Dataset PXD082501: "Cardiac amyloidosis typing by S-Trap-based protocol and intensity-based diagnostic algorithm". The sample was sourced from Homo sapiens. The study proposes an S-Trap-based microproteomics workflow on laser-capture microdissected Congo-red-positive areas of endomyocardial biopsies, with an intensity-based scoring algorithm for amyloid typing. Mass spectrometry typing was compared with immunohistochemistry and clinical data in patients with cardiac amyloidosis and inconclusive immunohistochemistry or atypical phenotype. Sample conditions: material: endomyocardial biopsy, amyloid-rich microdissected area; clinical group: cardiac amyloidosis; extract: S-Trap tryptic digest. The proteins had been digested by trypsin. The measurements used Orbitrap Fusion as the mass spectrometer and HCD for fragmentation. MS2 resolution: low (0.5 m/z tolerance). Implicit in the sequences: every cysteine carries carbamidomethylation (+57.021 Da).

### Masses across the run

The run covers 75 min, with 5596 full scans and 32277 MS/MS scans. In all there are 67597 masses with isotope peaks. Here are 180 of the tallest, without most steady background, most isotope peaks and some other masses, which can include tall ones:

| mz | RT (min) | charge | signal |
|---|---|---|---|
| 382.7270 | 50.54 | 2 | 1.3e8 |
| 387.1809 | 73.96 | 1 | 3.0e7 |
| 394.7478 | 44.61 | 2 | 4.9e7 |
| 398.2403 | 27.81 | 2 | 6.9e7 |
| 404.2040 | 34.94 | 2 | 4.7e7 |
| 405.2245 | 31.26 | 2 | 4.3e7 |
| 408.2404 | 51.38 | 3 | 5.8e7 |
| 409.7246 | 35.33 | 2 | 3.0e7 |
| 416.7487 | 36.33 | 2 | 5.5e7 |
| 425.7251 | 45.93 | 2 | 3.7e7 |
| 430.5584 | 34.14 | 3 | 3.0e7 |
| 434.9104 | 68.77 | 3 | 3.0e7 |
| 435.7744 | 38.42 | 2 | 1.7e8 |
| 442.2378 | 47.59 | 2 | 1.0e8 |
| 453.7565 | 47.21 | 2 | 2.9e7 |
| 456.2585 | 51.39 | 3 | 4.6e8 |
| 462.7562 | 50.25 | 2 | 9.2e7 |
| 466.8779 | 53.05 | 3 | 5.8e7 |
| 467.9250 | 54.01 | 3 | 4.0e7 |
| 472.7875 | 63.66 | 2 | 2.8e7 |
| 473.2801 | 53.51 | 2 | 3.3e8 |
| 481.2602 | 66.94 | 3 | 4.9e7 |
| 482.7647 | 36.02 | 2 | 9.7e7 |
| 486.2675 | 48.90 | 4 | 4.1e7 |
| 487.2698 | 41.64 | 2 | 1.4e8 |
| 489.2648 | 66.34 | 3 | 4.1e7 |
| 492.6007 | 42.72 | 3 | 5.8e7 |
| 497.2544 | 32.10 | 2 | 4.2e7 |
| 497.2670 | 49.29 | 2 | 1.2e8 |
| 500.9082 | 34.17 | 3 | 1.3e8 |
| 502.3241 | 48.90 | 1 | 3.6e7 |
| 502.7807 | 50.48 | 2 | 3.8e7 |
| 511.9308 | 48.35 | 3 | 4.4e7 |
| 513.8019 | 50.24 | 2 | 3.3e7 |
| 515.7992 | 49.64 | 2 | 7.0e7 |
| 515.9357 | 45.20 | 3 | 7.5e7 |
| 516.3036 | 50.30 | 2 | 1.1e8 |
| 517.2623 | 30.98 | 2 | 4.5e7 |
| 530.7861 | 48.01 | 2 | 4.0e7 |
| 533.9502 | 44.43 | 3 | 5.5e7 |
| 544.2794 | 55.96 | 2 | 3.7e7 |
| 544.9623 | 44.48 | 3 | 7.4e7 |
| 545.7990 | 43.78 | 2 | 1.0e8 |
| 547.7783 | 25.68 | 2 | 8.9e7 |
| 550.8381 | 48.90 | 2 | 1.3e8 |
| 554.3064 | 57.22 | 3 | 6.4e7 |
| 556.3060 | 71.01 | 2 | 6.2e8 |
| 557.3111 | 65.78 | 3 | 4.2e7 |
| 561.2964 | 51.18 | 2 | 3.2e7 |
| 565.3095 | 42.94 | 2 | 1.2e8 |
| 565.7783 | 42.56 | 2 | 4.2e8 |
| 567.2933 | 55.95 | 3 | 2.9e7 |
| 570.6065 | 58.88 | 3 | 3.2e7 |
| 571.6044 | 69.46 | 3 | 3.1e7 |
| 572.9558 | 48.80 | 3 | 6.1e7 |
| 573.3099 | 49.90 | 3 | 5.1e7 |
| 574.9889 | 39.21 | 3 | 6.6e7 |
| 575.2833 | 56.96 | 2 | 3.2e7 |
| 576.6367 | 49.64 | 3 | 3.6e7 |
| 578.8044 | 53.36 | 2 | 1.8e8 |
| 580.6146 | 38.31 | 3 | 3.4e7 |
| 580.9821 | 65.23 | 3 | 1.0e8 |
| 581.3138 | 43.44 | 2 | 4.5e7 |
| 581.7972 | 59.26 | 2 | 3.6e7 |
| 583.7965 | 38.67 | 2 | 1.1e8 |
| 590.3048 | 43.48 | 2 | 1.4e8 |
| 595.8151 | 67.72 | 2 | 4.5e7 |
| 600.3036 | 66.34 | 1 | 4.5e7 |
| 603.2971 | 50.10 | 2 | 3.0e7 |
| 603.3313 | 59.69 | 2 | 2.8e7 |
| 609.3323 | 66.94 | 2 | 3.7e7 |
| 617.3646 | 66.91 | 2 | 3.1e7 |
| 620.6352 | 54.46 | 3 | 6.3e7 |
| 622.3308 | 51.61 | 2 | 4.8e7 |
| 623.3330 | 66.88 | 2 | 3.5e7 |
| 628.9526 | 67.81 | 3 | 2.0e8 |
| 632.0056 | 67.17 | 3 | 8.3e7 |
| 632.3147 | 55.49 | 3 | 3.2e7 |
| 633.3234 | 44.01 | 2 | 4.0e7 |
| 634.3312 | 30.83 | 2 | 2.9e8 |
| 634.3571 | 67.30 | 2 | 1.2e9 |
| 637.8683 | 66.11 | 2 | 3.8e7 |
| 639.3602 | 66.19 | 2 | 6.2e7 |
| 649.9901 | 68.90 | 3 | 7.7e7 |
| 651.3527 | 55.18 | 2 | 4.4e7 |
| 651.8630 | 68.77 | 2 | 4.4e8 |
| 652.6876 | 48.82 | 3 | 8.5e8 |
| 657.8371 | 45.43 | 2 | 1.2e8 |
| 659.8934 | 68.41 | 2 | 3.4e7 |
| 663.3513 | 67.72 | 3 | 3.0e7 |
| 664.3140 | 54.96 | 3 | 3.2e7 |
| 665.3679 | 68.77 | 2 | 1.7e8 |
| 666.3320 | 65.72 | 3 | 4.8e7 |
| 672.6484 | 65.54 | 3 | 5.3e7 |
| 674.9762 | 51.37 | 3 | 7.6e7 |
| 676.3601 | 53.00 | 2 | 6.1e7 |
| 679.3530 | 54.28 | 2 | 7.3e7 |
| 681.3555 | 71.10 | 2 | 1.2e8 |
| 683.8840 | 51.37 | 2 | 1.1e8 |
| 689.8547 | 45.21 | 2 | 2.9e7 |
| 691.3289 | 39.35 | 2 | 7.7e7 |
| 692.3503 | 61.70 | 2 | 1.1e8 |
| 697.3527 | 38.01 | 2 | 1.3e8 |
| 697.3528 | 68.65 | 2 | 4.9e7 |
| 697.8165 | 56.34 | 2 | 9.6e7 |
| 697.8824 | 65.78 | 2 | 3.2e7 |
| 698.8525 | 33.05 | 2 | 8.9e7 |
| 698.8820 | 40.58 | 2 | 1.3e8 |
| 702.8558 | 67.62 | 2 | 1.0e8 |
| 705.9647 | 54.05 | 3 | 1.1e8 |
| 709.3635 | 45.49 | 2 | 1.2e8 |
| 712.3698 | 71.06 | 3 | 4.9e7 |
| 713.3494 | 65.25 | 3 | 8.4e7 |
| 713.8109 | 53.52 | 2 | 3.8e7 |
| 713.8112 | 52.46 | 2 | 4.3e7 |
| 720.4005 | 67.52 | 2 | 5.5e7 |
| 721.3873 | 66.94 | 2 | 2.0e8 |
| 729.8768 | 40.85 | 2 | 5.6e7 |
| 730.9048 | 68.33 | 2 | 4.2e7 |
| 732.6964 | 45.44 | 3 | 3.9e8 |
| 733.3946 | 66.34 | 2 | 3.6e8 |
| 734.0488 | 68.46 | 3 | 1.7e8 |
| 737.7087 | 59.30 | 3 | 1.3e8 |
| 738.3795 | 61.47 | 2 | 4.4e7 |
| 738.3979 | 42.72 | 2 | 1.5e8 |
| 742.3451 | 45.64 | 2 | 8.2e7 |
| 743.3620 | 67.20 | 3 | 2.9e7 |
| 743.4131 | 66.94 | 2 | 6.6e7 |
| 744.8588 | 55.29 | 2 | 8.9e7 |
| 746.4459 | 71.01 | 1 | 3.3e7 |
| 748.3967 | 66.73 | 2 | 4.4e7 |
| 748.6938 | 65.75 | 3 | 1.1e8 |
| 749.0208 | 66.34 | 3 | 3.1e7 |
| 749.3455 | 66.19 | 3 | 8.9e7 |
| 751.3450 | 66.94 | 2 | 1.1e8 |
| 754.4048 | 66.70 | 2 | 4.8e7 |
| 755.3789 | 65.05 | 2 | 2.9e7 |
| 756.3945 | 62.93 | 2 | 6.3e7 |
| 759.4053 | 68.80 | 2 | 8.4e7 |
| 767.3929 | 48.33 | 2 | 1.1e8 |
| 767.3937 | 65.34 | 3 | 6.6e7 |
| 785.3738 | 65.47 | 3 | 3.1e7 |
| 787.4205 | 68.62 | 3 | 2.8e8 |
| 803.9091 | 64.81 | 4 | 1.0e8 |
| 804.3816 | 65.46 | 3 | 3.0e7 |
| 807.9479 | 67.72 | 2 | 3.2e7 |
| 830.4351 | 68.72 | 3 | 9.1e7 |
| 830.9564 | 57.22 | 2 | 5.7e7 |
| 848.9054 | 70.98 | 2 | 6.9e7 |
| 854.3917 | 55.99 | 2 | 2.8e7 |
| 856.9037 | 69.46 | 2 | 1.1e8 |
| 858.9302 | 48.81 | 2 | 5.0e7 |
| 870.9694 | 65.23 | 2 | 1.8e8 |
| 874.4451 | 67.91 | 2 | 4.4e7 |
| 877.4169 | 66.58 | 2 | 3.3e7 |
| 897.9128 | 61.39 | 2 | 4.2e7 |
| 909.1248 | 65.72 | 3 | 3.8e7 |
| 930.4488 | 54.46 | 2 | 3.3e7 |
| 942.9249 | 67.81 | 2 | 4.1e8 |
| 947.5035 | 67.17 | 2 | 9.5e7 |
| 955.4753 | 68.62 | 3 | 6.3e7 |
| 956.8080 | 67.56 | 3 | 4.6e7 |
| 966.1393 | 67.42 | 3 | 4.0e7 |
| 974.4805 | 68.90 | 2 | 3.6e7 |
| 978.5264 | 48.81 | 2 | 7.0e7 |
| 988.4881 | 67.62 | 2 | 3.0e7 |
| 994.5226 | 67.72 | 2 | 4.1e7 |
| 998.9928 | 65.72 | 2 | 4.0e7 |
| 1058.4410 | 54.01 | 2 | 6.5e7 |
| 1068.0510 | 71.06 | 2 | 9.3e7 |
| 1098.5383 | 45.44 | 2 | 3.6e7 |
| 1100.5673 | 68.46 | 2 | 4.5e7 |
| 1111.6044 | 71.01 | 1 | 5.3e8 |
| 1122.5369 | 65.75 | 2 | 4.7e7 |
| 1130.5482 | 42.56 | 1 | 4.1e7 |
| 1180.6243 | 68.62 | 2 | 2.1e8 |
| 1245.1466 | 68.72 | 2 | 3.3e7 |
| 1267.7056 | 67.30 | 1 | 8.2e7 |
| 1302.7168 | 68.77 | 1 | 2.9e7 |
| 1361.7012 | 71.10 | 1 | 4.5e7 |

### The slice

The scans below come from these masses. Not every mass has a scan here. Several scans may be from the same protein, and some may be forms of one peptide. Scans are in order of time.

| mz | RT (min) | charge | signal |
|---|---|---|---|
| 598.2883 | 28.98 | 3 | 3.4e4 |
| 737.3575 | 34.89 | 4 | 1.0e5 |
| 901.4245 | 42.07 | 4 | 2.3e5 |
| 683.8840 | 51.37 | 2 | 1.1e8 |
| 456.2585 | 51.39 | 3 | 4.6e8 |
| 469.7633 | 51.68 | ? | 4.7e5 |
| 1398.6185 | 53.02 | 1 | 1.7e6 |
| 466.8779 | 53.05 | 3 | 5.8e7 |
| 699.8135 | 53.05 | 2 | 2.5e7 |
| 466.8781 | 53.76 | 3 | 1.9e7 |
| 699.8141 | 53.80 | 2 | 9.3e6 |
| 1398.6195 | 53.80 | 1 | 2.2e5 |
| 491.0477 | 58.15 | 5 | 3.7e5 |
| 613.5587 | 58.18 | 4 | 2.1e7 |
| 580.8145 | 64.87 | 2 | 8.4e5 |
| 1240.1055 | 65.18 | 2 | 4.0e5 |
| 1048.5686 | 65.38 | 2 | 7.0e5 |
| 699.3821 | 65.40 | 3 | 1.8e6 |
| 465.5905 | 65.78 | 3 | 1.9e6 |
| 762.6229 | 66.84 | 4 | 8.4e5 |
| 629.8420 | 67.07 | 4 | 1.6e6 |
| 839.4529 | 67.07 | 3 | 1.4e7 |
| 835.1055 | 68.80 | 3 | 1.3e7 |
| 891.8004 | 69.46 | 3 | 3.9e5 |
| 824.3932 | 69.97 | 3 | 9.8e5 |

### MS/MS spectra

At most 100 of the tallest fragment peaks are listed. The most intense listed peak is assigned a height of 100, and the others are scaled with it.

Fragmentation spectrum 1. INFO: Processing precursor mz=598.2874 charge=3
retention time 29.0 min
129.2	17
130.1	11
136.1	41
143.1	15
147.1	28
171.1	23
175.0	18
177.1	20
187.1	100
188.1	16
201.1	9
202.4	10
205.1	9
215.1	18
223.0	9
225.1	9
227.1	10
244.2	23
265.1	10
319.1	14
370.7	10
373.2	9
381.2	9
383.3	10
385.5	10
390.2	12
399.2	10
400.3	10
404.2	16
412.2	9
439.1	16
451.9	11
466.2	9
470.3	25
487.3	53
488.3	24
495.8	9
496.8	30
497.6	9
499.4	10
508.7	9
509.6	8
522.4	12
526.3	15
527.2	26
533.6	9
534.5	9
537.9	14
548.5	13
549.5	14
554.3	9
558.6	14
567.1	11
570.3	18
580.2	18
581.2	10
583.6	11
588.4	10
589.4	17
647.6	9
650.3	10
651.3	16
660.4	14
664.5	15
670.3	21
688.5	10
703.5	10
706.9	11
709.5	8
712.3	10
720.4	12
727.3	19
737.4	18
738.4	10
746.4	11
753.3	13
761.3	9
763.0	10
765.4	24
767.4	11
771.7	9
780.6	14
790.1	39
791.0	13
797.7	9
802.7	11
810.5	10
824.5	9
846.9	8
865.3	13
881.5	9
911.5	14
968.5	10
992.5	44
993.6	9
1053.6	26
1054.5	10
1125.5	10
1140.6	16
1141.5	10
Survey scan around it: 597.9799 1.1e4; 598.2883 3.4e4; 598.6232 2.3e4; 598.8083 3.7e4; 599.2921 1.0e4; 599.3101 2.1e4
Candidate: TISVDHSSTGASYPSQR (0.99)
From: Nascent polypeptide-associated complex subunit alpha, muscle-specific form (NACA, E9PAV3)
Peaks accounted for: 175.0 y1 +R; 390.2 y3 +SQ; 487.3 y4 +P; 650.3 y5 +Y; 737.4 y6 +S; 1053.6 y10; 790.1 y15++; 215.1 b2 +TI; 370.7 b7++; 1125.5 b12-H2O; 187.1 a2; 527.2 y10++ or y15+++; 136.1 Imm-Y; 488.3 y4 13C; 738.4 y6 13C; 1054.5 y10 13C

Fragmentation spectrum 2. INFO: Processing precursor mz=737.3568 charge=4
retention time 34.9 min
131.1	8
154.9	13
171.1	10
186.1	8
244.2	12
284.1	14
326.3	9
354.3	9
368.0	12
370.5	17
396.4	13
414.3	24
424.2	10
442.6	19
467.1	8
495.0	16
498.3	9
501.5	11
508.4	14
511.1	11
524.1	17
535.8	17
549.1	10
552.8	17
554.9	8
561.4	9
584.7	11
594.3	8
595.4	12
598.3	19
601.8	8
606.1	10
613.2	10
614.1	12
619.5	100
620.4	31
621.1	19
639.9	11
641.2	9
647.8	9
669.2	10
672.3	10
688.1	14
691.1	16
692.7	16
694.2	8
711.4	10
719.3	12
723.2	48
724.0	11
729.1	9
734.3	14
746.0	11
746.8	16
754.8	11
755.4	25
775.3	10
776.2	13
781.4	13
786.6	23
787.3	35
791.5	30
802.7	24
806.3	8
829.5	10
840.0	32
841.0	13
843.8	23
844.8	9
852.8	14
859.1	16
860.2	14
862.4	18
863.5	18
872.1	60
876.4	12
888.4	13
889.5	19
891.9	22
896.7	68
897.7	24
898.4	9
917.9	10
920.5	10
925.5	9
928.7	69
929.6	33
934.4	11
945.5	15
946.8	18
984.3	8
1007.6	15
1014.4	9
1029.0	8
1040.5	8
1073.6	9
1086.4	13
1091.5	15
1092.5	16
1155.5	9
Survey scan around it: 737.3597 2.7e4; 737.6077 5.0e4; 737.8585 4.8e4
Candidate: GAAGPP[+15.9949]GP[+15.9949]PGAAGTP[+15.9949]GLQGM[+15.9949]P[+15.9949]GERGGLGSP[+15.9949]GPK (0.35); GAAGPP[+15.9949]GPP[+15.9949]GAAGTP[+15.9949]GLQGM[+15.9949]P[+15.9949]GERGGLGSP[+15.9949]GPK (0.20); GAAGP[+15.9949]P[+15.9949]GPPGAAGTP[+15.9949]GLQGM[+15.9949]P[+15.9949]GERGGLGSP[+15.9949]GPK (0.10)
From: Collagen alpha-1(III) chain (COL3A1, P02461), if the peptide is right
Fragments explained for the first candidate: 244.2 y2 +PK; 414.3 y4 +P[+15.9949]G; 501.5 y5 +S; 723.2 y15++; 787.3 y16++ +Q; 872.1 y18++ +GL; 928.7 y19++ +P[+15.9949]; 619.5 y19+++; 1007.6 y21++ +GT; 1155.5 y25++; 354.3 b5; 467.1 b6 +P[+15.9949]; 524.1 b7 +G; 734.3 b9 +P[+15.9949]P; 791.5 b10 +G; 862.4 b11 +A; 1091.5 b14 +AGT; 688.1 b17++ +P[+15.9949]GL

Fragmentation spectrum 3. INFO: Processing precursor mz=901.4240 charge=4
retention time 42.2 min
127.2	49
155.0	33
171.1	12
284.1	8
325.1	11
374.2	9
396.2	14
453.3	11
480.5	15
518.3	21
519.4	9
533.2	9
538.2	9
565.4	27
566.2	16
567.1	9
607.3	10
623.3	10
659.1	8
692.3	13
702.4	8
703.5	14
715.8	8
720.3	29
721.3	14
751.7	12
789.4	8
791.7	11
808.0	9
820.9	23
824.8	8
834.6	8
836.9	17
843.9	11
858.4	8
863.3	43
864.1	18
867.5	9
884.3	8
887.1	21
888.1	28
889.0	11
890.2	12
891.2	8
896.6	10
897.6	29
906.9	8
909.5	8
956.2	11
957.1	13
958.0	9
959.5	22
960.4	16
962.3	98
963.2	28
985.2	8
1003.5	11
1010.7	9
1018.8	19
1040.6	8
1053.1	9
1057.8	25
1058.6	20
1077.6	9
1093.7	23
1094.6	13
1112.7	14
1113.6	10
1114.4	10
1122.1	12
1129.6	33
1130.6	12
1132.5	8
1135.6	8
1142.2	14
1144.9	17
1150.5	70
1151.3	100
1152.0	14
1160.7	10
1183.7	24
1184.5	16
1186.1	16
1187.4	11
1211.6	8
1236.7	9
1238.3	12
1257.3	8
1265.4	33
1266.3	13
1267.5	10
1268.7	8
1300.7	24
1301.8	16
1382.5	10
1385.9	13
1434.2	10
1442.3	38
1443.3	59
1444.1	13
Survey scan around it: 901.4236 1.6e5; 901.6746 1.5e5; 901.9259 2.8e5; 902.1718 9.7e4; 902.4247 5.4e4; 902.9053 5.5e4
Candidate: GPP[+15.9949]GPQGLP[+15.9949]GLAGTAGEP[+15.9949]GRDGNP[+15.9949]GSDGLP[+15.9949]GRDGSP[+15.9949]GGK (0.70)
From: Collagen alpha-1(III) chain (COL3A1, P02461), if the peptide is right
Peaks accounted for: 374.2 y4; 518.3 y6 +GS; 789.4 y8 +RD; 959.5 y10 +P[+15.9949]G; 1129.6 y12 +GL; 565.4 y12++; 1057.8 y22++; 1122.1 y23++ +E; 1186.1 y25++ +AG; 1236.7 y26++ +T; 1265.4 y27++ +G; 1300.7 y28++ +A; 1385.9 y30++ +GL; 1442.3 y31++ +P[+15.9949]; 1018.8 y33+++ +GL; 155.0 b2 +GP; 325.1 b4 +P[+15.9949]G; 607.3 b7 +PQG; 720.3 b8 +L; 1003.5 b11 +P[+15.9949]GL; 533.2 b6-NH3; 702.4 b8-H2O; 1257.3 b28-H2O++; 127.2 a2; 1150.5 y24++ or y37+++; 519.4 y6 13C; 721.3 b8 13C; 960.4 y10 13C; 1130.6 y12 13C

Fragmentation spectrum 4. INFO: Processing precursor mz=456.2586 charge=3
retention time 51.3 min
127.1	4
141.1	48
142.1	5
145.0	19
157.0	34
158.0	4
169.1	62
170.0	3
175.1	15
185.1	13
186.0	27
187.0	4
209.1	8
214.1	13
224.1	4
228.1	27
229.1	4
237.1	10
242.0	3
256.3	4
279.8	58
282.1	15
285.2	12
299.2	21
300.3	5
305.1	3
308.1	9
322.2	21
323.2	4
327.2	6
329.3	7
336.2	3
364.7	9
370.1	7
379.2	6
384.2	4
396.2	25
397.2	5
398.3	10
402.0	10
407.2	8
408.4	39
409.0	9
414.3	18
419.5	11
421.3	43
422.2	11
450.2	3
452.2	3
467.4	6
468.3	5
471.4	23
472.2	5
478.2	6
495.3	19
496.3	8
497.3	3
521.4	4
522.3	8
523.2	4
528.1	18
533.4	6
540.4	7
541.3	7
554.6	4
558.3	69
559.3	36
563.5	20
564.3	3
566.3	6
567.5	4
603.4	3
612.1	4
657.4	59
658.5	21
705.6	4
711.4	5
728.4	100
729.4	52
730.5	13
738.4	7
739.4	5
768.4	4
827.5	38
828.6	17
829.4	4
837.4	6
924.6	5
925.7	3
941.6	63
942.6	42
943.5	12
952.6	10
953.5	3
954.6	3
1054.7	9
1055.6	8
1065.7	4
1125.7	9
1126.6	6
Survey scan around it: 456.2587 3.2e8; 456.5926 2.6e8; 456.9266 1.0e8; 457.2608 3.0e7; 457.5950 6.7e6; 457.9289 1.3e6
Candidate: GSPAINVAVHVFR (0.99)
From: Transthyretin (TTR, P02766)
Peaks accounted for: 175.1 y1 +R; 322.2 y2 +F; 421.3 y3 +V; 558.3 y4 +H; 279.8 y4++; 657.4 y5 +V; 728.4 y6 +A; 364.7 y6++; 827.5 y7 +V; 414.3 y7++; 941.6 y8 +N; 471.4 y8++; 1054.7 y9 +I; 528.1 y9++; 1125.7 y10 +A; 563.5 y10++; 612.1 y11++ +P; 408.4 y11+++; 145.0 b2 +GS; 924.6 y8-NH3; 127.1 b2-H2O; 224.1 b3-H2O; 522.3 b6-H2O; 398.3 a5; 157.0 y1-H2O or b4++; 422.2 y3 13C; 658.5 y5 13C; 729.4 y6 13C; 828.6 y7 13C; 925.7 y8-NH3 13C; 942.6 y8 13C; 1126.6 y10 13C

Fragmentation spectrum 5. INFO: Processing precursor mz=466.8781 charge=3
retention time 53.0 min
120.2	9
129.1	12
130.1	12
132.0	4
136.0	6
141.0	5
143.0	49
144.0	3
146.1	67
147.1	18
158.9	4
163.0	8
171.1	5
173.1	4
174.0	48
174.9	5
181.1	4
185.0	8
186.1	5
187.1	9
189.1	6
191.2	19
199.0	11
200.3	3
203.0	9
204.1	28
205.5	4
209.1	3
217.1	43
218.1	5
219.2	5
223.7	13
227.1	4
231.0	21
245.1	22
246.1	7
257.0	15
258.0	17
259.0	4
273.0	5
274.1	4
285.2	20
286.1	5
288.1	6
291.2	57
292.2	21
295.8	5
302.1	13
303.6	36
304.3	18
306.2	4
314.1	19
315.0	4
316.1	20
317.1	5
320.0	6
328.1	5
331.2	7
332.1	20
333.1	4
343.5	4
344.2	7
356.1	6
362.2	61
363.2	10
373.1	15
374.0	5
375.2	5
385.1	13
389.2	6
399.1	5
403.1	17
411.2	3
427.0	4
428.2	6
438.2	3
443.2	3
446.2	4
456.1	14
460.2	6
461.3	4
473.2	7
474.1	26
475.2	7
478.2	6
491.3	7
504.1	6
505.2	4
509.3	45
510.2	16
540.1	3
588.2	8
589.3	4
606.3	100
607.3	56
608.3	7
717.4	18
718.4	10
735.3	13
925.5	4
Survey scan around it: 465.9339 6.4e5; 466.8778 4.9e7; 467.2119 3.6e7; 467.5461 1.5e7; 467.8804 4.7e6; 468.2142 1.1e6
Candidate: AADDTW[+3.9949]EPFASGK (0.85)
From: Transthyretin (TTR, P02766)
Peaks accounted for: 147.1 y1 +K; 204.1 y2 +G; 291.2 y3 +S; 146.1 y3++; 362.2 y4 +A; 509.3 y5 +F; 606.3 y6 +P; 303.6 y6++; 735.3 y7 +E; 143.0 b2 +AA; 258.0 b3 +D; 373.1 b4 +D; 474.1 b5 +T; 129.1 y1-H2O; 130.1 y1-NH3; 344.2 y4-H2O; 491.3 y5-H2O; 588.2 y6-H2O; 717.4 y7-H2O; 456.1 b5-H2O; 187.1 y2-NH3 or b4++; 363.2 y4 13C; 374.0 b4 13C; 475.2 b5 13C; 510.2 y5 13C; 718.4 y7-H2O 13C

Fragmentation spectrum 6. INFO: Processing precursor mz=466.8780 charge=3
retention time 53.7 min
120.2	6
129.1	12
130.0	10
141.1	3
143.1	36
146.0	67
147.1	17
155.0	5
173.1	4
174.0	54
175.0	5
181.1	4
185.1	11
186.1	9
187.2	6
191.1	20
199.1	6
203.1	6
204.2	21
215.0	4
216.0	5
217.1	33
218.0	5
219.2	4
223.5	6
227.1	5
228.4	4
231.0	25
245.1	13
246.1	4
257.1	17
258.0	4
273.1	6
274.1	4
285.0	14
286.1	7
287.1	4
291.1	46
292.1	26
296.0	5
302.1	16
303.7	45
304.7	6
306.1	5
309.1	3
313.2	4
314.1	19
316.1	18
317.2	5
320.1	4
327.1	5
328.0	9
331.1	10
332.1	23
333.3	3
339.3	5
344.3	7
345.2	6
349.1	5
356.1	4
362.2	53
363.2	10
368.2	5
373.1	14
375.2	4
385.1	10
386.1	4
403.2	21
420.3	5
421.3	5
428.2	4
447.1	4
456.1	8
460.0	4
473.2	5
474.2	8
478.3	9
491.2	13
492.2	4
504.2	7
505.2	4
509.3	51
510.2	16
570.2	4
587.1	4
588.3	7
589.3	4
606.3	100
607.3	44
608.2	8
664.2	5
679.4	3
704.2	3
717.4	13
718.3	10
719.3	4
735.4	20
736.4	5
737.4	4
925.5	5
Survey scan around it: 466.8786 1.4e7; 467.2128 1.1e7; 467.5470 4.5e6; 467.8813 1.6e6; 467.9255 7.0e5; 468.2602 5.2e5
Same precursor as scan 5. The peaks in common include scan 5's y2, y3, y3++, y4, y5, y6, y6++ and y7.
Candidate: AADDTW[+3.9949]EPFASGK (0.90)
From: Transthyretin (TTR, P02766)
Peaks accounted for: 204.2 y2 +GK; 291.1 y3 +S; 146.0 y3++; 362.2 y4 +A; 509.3 y5 +F; 606.3 y6 +P; 303.7 y6++; 735.4 y7 +E; 368.2 y7++; 925.5 y8 +W[+3.9949]; 143.1 b2 +AA; 373.1 b4 +DD; 474.2 b5 +T; 273.1 y3-H2O; 491.2 y5-H2O; 717.4 y7-H2O; 456.1 b5-H2O; 363.2 y4 13C; 492.2 y5-H2O 13C; 510.2 y5 13C; 607.3 y6 13C; 736.4 y7 13C

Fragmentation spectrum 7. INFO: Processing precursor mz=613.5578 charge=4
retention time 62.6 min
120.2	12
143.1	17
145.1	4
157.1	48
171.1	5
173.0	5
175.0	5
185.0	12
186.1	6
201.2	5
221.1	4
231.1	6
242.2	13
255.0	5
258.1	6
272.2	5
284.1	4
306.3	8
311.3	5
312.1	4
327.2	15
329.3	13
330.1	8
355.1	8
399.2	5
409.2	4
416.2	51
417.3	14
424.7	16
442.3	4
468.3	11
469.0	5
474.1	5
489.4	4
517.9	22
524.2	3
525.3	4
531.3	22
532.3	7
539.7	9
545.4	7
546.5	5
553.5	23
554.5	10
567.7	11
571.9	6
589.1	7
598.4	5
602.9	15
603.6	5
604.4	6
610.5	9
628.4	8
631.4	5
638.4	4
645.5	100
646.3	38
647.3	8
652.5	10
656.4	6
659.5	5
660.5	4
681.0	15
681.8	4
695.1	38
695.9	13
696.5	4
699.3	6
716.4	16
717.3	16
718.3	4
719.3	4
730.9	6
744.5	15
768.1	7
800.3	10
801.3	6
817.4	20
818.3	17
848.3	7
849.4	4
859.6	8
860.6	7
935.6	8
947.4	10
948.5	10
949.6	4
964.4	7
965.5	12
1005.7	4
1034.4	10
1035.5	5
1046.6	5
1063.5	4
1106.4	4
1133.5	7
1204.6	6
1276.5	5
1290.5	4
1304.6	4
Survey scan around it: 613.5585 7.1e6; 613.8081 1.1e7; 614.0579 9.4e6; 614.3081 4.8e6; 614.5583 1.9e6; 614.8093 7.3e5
Candidate: ALGISPFHEHAEVVFTANDSGPR (0.99)
From: Transthyretin (TTR, P02766)
Peaks accounted for: 272.2 y2 +PR; 329.3 y3 +G; 416.2 y4 +S; 531.3 y5 +D; 716.4 y7 +AN; 817.4 y8 +T; 409.2 y8++; 964.4 y9 +F; 1063.5 y10 +V; 185.0 b2 +AL; 242.2 b3 +G; 442.3 b5 +IS; 695.1 b13++; 744.5 b14++ +V; 311.3 y3-H2O; 800.3 y8-NH3; 947.4 y9-NH3; 157.1 a2 or y1-H2O; 645.5 b12++ or y6; 120.2 Imm-F; 417.3 y4 13C; 801.3 y8-NH3 13C

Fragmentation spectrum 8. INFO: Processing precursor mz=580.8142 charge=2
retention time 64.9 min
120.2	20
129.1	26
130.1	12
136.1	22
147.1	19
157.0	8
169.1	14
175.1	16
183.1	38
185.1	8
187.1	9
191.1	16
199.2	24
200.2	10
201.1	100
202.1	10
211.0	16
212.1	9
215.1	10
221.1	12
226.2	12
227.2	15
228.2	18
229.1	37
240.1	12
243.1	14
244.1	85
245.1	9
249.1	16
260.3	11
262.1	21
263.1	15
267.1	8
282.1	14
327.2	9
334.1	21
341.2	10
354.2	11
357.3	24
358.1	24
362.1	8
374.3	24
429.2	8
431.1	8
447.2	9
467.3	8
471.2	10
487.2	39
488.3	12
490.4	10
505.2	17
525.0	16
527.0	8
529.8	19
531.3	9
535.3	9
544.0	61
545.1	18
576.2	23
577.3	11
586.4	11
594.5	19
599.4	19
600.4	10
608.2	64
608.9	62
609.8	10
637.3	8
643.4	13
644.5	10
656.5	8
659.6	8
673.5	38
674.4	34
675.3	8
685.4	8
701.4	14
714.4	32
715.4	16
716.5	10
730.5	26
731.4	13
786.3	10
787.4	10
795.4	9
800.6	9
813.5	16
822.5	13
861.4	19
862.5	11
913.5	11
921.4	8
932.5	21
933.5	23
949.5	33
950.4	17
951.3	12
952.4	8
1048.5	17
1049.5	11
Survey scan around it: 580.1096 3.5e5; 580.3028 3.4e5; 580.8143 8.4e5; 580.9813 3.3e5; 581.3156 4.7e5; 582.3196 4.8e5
Candidate: EVAFDLEIPK (0.98)
From: Inter-alpha-trypsin inhibitor heavy chain H1 (ITIH1, P19827)
Peaks accounted for: 147.1 y1 +K; 244.1 y2 +P; 357.3 y3 +I; 599.4 y5 +LE; 714.4 y6 +D; 861.4 y7 +F; 932.5 y8 +A; 229.1 b2 +EV; 447.2 b4 +AF; 129.1 y1-H2O; 226.2 y2-H2O; 227.2 y2-NH3; 211.0 b2-H2O; 282.1 b3-H2O; 429.2 b4-H2O; 786.3 b7-H2O; 201.1 a2; 120.2 Imm-F; 600.4 y5 13C; 715.4 y6 13C; 862.5 y7 13C

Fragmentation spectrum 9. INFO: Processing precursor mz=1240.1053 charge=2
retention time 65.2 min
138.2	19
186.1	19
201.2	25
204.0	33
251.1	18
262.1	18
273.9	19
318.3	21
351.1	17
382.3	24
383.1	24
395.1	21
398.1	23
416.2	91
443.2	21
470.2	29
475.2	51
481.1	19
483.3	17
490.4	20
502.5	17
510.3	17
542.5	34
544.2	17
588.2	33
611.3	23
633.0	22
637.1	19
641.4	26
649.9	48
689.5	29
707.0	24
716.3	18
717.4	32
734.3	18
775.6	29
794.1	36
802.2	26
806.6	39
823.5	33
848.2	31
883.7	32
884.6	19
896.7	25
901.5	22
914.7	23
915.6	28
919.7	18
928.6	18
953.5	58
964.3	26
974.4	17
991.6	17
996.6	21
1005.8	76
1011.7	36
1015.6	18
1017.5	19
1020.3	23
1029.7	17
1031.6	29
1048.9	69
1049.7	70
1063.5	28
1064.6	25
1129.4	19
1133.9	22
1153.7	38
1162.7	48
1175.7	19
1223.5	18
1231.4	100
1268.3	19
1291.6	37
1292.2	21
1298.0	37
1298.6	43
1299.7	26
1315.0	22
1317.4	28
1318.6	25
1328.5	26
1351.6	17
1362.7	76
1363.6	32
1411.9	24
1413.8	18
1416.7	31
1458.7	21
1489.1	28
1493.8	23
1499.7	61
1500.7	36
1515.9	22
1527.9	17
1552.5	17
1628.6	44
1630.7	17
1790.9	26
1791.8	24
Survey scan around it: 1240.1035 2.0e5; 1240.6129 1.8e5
Against scan 7, this peptide measures about 27.99 Da heavier. The peaks in common include that scan's y4, y7, y9 and y10. Moved by the same mass: scan 7's b5 to 470.2.
Candidate: [+27.9949]-ALGISPFHEHAEVVFTANDSGPR (0.65)
From: Transthyretin (TTR, P02766), if the peptide is right
Peaks accounted for: 416.2 y4; 716.3 y7 +AND; 964.3 y9 +FT; 1063.5 y10 +V; 1162.7 y11 +V; 1291.6 y12 +E; 1362.7 y13 +A; 1499.7 y14 +H; 1628.6 y15 +E; 883.7 y16++ +H; 1005.8 y18++ +PF; 1048.9 y19++ +S; 383.1 b4; 470.2 b5 +S; 1317.4 b12; 1416.7 b13 +V; 1515.9 b14 +V; 398.1 y4-H2O; 1231.4 precursor-H2O++; 1318.6 b12 13C; 1363.6 y13 13C; 1500.7 y14 13C

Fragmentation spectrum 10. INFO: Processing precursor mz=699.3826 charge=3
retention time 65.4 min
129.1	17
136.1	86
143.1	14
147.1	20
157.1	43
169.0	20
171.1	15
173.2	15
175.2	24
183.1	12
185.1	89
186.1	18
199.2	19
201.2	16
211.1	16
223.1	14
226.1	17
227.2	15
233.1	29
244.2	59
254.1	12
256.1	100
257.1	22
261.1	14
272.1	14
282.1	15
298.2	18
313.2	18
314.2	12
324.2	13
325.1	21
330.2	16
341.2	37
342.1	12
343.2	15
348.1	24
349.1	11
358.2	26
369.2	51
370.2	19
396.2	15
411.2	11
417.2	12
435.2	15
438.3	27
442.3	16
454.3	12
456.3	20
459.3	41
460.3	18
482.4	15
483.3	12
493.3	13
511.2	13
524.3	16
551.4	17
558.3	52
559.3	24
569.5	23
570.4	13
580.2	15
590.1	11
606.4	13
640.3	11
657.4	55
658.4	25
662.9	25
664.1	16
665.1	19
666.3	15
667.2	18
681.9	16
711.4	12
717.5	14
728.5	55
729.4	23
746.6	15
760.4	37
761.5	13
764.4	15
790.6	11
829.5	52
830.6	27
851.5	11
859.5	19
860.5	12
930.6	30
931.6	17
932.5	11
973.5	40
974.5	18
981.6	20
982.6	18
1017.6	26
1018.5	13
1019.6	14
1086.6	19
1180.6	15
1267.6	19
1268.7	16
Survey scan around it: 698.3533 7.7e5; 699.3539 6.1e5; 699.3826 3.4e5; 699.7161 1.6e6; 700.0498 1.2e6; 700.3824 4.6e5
Candidate: IAALLSPYSYSTTAVVTNPK (0.99)
From: Transthyretin (TTR, P02766)
Peaks accounted for: 147.1 y1 +K; 244.2 y2 +P; 358.2 y3 +N; 459.3 y4 +T; 558.3 y5 +V; 657.4 y6 +V; 728.5 y7 +A; 930.6 y9 +TT; 1017.6 y10 +S; 1180.6 y11 +Y; 764.4 y14++ +PYS; 185.1 b2 +IA; 256.1 b3 +A; 369.2 b4 +L; 482.4 b5 +L; 129.1 y1-H2O; 442.3 y4-NH3; 551.4 b6-H2O; 157.1 a2; 341.2 y3-NH3 or a4; 711.4 y7-NH3 or b14-H2O++; 829.5 y8 or b8; 1267.6 y12 or b12; 136.1 Imm-Y; 559.3 y5 13C; 658.4 y6 13C; 729.4 y7 13C; 931.6 y9 13C; 1018.5 y10 13C

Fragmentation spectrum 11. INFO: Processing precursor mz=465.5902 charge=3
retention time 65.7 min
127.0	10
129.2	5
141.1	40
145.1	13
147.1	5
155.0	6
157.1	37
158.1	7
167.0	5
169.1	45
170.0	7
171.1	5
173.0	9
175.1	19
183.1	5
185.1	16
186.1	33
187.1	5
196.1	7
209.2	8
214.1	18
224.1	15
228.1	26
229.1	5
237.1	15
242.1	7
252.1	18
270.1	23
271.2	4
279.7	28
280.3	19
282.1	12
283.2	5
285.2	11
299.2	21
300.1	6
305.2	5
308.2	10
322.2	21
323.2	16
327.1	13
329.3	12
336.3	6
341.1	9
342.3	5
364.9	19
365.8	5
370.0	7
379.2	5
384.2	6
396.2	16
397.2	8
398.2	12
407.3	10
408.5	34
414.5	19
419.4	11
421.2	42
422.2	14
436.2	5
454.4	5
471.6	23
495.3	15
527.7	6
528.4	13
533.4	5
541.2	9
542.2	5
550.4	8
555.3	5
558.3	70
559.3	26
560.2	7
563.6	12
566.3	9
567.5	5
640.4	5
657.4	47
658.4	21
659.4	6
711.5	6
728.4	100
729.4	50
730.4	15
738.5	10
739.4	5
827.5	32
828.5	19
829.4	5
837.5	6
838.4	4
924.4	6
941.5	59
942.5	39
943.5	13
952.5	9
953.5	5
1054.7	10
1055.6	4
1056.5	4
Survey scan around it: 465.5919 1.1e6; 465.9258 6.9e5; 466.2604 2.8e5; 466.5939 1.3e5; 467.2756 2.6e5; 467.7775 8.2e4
Compared with scan 4, this peptide measures about 27.99 Da heavier. Shared peaks include scan 4's y6++, y7, y7++, y8, y8++, y9, y10++ and y11+++. Moved by the same mass: that scan's b2 to 173.0.
Candidate: [+27.9949]-GSPAINVAVHVFR (0.70)
From: Transthyretin (TTR, P02766), if the peptide is right
Peaks accounted for: 175.1 y1 +R; 322.2 y2 +F; 421.2 y3 +V; 558.3 y4 +H; 279.7 y4++; 657.4 y5 +V; 329.3 y5++; 728.4 y6 +A; 364.9 y6++; 827.5 y7 +V; 414.5 y7++; 941.5 y8 +N; 471.6 y8++; 1054.7 y9 +I; 563.6 y10++ +A; 408.5 y11+++ +P; 173.0 b2 +[+27.9949]-GS; 270.1 b3 +P; 341.1 b4 +A; 738.5 b8; 837.5 b9 +V; 419.4 b9++; 157.1 y1-H2O; 305.2 y2-NH3; 541.2 y4-NH3; 640.4 y5-NH3; 252.1 b3-H2O; 436.2 b5-H2O; 145.1 a2; 242.1 a3; 422.2 y3 13C; 559.3 y4 13C; 658.4 y5 13C; 729.4 y6 13C; 739.4 b8 13C; 828.5 y7 13C; 838.4 b9 13C; 942.5 y8 13C

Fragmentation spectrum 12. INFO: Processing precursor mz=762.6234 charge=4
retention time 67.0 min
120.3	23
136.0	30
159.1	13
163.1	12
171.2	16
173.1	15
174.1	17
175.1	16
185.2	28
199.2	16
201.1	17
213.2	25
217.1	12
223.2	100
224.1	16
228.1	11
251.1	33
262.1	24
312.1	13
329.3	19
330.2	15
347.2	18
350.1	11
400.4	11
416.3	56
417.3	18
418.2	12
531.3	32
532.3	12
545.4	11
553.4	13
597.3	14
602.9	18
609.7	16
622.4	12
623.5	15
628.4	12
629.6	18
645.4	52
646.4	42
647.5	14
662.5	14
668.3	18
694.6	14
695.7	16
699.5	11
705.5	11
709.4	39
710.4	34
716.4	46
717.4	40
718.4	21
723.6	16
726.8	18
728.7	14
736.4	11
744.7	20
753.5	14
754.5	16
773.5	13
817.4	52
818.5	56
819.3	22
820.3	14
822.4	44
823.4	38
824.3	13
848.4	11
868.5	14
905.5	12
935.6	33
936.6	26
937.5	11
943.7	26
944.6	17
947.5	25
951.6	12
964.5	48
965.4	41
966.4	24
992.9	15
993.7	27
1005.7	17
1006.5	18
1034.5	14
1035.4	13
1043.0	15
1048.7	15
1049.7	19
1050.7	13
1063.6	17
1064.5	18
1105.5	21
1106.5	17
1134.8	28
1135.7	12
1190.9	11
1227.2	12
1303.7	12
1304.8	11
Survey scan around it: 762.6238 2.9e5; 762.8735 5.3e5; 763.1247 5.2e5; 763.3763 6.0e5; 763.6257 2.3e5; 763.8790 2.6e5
Compared with scan 7, this peptide measures about 596.26 Da heavier. The peaks in common include scan 7's y3, y4, y5, y7, y8, y9 and y10.
Candidate: SYW[+31.9898]KALGISPFHEHAEVVFTANDSGPR (0.85)
From: Transthyretin (TTR, P02766)
Peaks accounted for: 329.3 y3 +GPR; 416.3 y4 +S; 531.3 y5 +D; 645.4 y6 +N; 716.4 y7 +A; 817.4 y8 +T; 964.5 y9 +F; 1063.6 y10 +V; 1005.7 y18++; 1105.5 y20++ +IS; 1190.9 y22++ +LG; 251.1 b2 +SY; 597.3 b4 +W[+31.9898]K; 668.3 b5 +A; 951.6 b8 +LGI; 943.7 b16++; 223.2 a2; 120.3 Imm-F; 136.0 Imm-Y; 417.3 y4 13C; 532.3 y5 13C

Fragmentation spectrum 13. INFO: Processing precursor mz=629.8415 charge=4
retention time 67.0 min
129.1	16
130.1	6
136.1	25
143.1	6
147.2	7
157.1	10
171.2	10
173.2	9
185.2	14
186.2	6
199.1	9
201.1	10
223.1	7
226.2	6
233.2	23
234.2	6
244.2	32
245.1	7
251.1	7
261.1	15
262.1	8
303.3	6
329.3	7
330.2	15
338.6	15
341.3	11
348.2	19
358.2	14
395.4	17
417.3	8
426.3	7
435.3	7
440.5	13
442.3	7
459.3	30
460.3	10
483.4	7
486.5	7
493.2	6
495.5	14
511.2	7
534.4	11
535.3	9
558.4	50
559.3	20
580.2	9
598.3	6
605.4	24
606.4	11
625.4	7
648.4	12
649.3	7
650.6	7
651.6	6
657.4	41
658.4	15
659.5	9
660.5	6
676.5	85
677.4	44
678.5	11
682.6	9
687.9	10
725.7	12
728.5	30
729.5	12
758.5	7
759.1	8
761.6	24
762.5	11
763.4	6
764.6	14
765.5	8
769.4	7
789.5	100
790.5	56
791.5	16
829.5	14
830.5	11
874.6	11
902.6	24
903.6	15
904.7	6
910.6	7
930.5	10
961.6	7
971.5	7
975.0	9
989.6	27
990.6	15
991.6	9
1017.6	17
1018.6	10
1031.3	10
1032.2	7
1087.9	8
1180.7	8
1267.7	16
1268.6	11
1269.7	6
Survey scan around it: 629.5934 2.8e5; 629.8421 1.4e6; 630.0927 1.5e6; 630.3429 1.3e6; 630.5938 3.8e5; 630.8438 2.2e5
Relative to scan 10, this peptide measures about 420.21 Da heavier. Recurring here: that scan's y3, y4, y5, y6, y7, y9, y10 and y14++. Shifted by that mass: that scan's b2 to 605.4 (b5 here), b3 to 676.5 (b6 here), b4 to 789.5 (b7 here), b5 to 902.6 (b8 here).
Candidate: RYTIAALLSPYSYSTTAVVTNPK (0.99)
From: Transthyretin (TTR, P02766)
Peaks accounted for: 147.2 y1 +K; 244.2 y2 +P; 358.2 y3 +N; 459.3 y4 +T; 558.4 y5 +V; 657.4 y6 +V; 329.3 y6++; 728.5 y7 +A; 829.5 y8 +T; 930.5 y9 +T; 1017.6 y10 +S; 1267.7 y12 +SY; 764.6 y14++ +PY; 534.4 b4; 605.4 b5 +A; 676.5 b6 +A; 338.6 b6++; 789.5 b7 +L; 395.4 b7++; 902.6 b8 +L; 989.6 b9 +S; 495.5 b9++; 226.2 y2-H2O; 341.3 y3-NH3; 442.3 y4-NH3; 648.4 a6; 761.6 a7; 874.6 a8; 961.6 a9; 129.1 a1 or y1-H2O; 136.1 Imm-Y; 460.3 y4 13C; 559.3 y5 13C; 606.4 b5 13C; 677.4 b6 13C; 729.5 y7 13C; 790.5 b7 13C; 903.6 b8 13C; 990.6 b9 13C; 1018.6 y10 13C; 1268.6 y12 13C

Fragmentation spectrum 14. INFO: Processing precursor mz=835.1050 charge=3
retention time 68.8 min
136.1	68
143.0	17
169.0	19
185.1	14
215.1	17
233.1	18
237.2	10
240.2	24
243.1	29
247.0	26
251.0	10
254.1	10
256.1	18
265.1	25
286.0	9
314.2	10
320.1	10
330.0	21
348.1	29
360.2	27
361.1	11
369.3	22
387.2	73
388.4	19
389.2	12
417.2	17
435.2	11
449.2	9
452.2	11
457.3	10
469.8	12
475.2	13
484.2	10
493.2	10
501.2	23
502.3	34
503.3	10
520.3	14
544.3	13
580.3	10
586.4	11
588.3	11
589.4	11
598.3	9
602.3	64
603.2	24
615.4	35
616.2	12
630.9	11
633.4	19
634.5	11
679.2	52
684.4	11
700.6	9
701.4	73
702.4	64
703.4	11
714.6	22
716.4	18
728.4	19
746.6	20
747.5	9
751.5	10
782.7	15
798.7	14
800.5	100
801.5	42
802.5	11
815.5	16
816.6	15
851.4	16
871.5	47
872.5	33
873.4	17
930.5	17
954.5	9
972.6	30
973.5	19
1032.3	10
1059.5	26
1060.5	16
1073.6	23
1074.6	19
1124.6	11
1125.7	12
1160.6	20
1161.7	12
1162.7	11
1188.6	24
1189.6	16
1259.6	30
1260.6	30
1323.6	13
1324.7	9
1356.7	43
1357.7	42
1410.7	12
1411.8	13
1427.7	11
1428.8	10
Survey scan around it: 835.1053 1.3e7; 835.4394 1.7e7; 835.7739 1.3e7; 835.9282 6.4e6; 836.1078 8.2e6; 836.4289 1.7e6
Candidate: YTIAALLSPYSYSTTAVVTNPK[+14.0157]E (0.75); YTIAALLSPYSYSTTAVVTNPKE[+14.0157] (0.10)
From: Transthyretin (TTR, P02766)
Fragments explained for the first candidate: 387.2 y3 +PK[+14.0157]E; 501.2 y4 +N; 602.3 y5 +T; 701.4 y6 +V; 800.5 y7 +V; 871.5 y8 +A; 972.6 y9 +T; 1073.6 y10 +T; 1160.6 y11 +S; 1323.6 y12 +Y; 1410.7 y13 +S; 265.1 b2 +YT; 449.2 b4 +IA; 520.3 b5 +A; 633.4 b6 +L; 930.5 b9 +LSP; 1059.5 b20++; 369.3 y3-H2O; 484.2 y4-NH3; 954.5 y9-H2O; 360.2 b3-H2O; 502.3 b5-H2O; 615.4 b6-H2O; 728.4 b7-H2O; 136.1 Imm-Y; 388.4 y3 13C; 503.3 b5-H2O 13C; 603.2 y5 13C; 616.2 b6-H2O 13C; 801.5 y7 13C; 872.5 y8 13C; 973.5 y9 13C; 1074.6 y10 13C; 1161.7 y11 13C; 1324.7 y12 13C; 1411.8 y13 13C

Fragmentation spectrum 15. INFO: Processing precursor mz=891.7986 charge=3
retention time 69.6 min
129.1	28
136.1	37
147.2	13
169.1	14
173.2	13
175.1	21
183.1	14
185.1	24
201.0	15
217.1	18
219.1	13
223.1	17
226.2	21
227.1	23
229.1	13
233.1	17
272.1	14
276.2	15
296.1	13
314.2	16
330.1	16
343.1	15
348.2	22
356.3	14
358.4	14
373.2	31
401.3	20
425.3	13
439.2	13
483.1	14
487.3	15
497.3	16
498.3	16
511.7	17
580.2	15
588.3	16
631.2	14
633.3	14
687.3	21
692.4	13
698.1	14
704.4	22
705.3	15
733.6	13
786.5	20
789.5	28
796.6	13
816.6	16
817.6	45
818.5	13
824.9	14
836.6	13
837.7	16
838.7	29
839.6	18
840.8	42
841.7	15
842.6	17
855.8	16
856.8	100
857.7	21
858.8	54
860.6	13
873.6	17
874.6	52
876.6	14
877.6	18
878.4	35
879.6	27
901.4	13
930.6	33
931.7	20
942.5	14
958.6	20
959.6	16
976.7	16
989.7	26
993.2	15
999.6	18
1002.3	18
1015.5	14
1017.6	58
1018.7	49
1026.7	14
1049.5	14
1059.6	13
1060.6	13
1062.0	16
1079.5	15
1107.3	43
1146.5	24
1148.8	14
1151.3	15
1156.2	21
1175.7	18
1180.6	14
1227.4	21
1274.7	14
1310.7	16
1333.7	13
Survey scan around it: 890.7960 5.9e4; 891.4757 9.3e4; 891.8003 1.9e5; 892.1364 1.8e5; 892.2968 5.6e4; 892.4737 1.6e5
Candidate: [+27.9949]-RYTIAALLSPYSYSTTAVVTNPKE (0.80)
From: Transthyretin (TTR, P02766), if the peptide is right
Peaks accounted for: 276.2 y2 +KE; 373.2 y3 +P; 487.3 y4 +N; 588.3 y5 +T; 687.3 y6 +V; 786.5 y7 +V; 958.6 y9 +TA; 1059.6 y10 +T; 1146.5 y11 +S; 185.1 b1 +[+27.9949]-R; 348.2 b2 +Y; 633.3 b5 +TIA; 704.4 b6 +A; 817.6 b7 +L; 930.6 b8 +L; 1017.6 b9 +S; 858.8 b15++; 1151.3 b21++; 330.1 b2-H2O; 999.6 b9-H2O; 136.1 Imm-Y; 818.5 b7 13C; 931.7 b8 13C; 959.6 y9 13C

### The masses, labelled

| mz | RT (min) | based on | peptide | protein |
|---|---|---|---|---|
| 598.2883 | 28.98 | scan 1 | TISVDHSSTGASYPSQR | NACA |
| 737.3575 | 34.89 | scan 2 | GAAGPP[+15.9949]GP[+15.9949]PGAAGTP[+15.9949]GLQGM[+15.9949]P[+15.9949]GERGGLGSP[+15.9949]GPK (only a guess) | COL3A1, if the peptide is right |
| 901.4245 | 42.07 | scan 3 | GPP[+15.9949]GPQGLP[+15.9949]GLAGTAGEP[+15.9949]GRDGNP[+15.9949]GSDGLP[+15.9949]GRDGSP[+15.9949]GGK (uncertain) | COL3A1, if the peptide is right |
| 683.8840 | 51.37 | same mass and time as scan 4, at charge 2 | GSPAINVAVHVFR | TTR |
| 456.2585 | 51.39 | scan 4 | GSPAINVAVHVFR | TTR |
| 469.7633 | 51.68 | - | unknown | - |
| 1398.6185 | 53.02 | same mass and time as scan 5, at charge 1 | AADDTW[+3.9949]EPFASGK | TTR |
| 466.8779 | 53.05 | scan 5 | AADDTW[+3.9949]EPFASGK | TTR |
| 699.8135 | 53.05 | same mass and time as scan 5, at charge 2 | AADDTW[+3.9949]EPFASGK | TTR |
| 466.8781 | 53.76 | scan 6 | AADDTW[+3.9949]EPFASGK | TTR |
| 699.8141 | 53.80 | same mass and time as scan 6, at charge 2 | AADDTW[+3.9949]EPFASGK | TTR |
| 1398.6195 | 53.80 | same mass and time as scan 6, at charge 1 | AADDTW[+3.9949]EPFASGK | TTR |
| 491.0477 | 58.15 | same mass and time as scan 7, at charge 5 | ALGISPFHEHAEVVFTANDSGPR | TTR |
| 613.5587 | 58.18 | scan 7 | ALGISPFHEHAEVVFTANDSGPR | TTR |
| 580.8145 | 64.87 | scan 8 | EVAFDLEIPK | ITIH1 |
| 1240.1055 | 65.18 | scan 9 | [+27.9949]-ALGISPFHEHAEVVFTANDSGPR (uncertain) | TTR, if the peptide is right |
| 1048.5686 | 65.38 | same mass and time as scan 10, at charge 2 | IAALLSPYSYSTTAVVTNPK | TTR |
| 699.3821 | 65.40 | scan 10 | IAALLSPYSYSTTAVVTNPK | TTR |
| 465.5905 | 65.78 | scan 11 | [+27.9949]-GSPAINVAVHVFR (uncertain) | TTR, if the peptide is right |
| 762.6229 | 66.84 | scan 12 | SYW[+31.9898]KALGISPFHEHAEVVFTANDSGPR | TTR |
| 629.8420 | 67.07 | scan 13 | RYTIAALLSPYSYSTTAVVTNPK | TTR |
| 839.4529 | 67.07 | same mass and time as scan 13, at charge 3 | RYTIAALLSPYSYSTTAVVTNPK | TTR |
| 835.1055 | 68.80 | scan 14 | YTIAALLSPYSYSTTAVVTNPK[+14.0157]E (site uncertain) | TTR |
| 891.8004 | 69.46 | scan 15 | [+27.9949]-RYTIAALLSPYSYSTTAVVTNPKE (uncertain) | TTR, if the peptide is right |
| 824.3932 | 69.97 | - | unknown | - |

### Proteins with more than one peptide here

- Scans 4, 5, 6, 7, 10, 12, 13 and 14: 7 peptides of Transthyretin (TTR, P02766). These scans cover residues 42-54, 56-68 and 97-147 of its 147 residues. Scans 9, 11 and 15 may belong here too.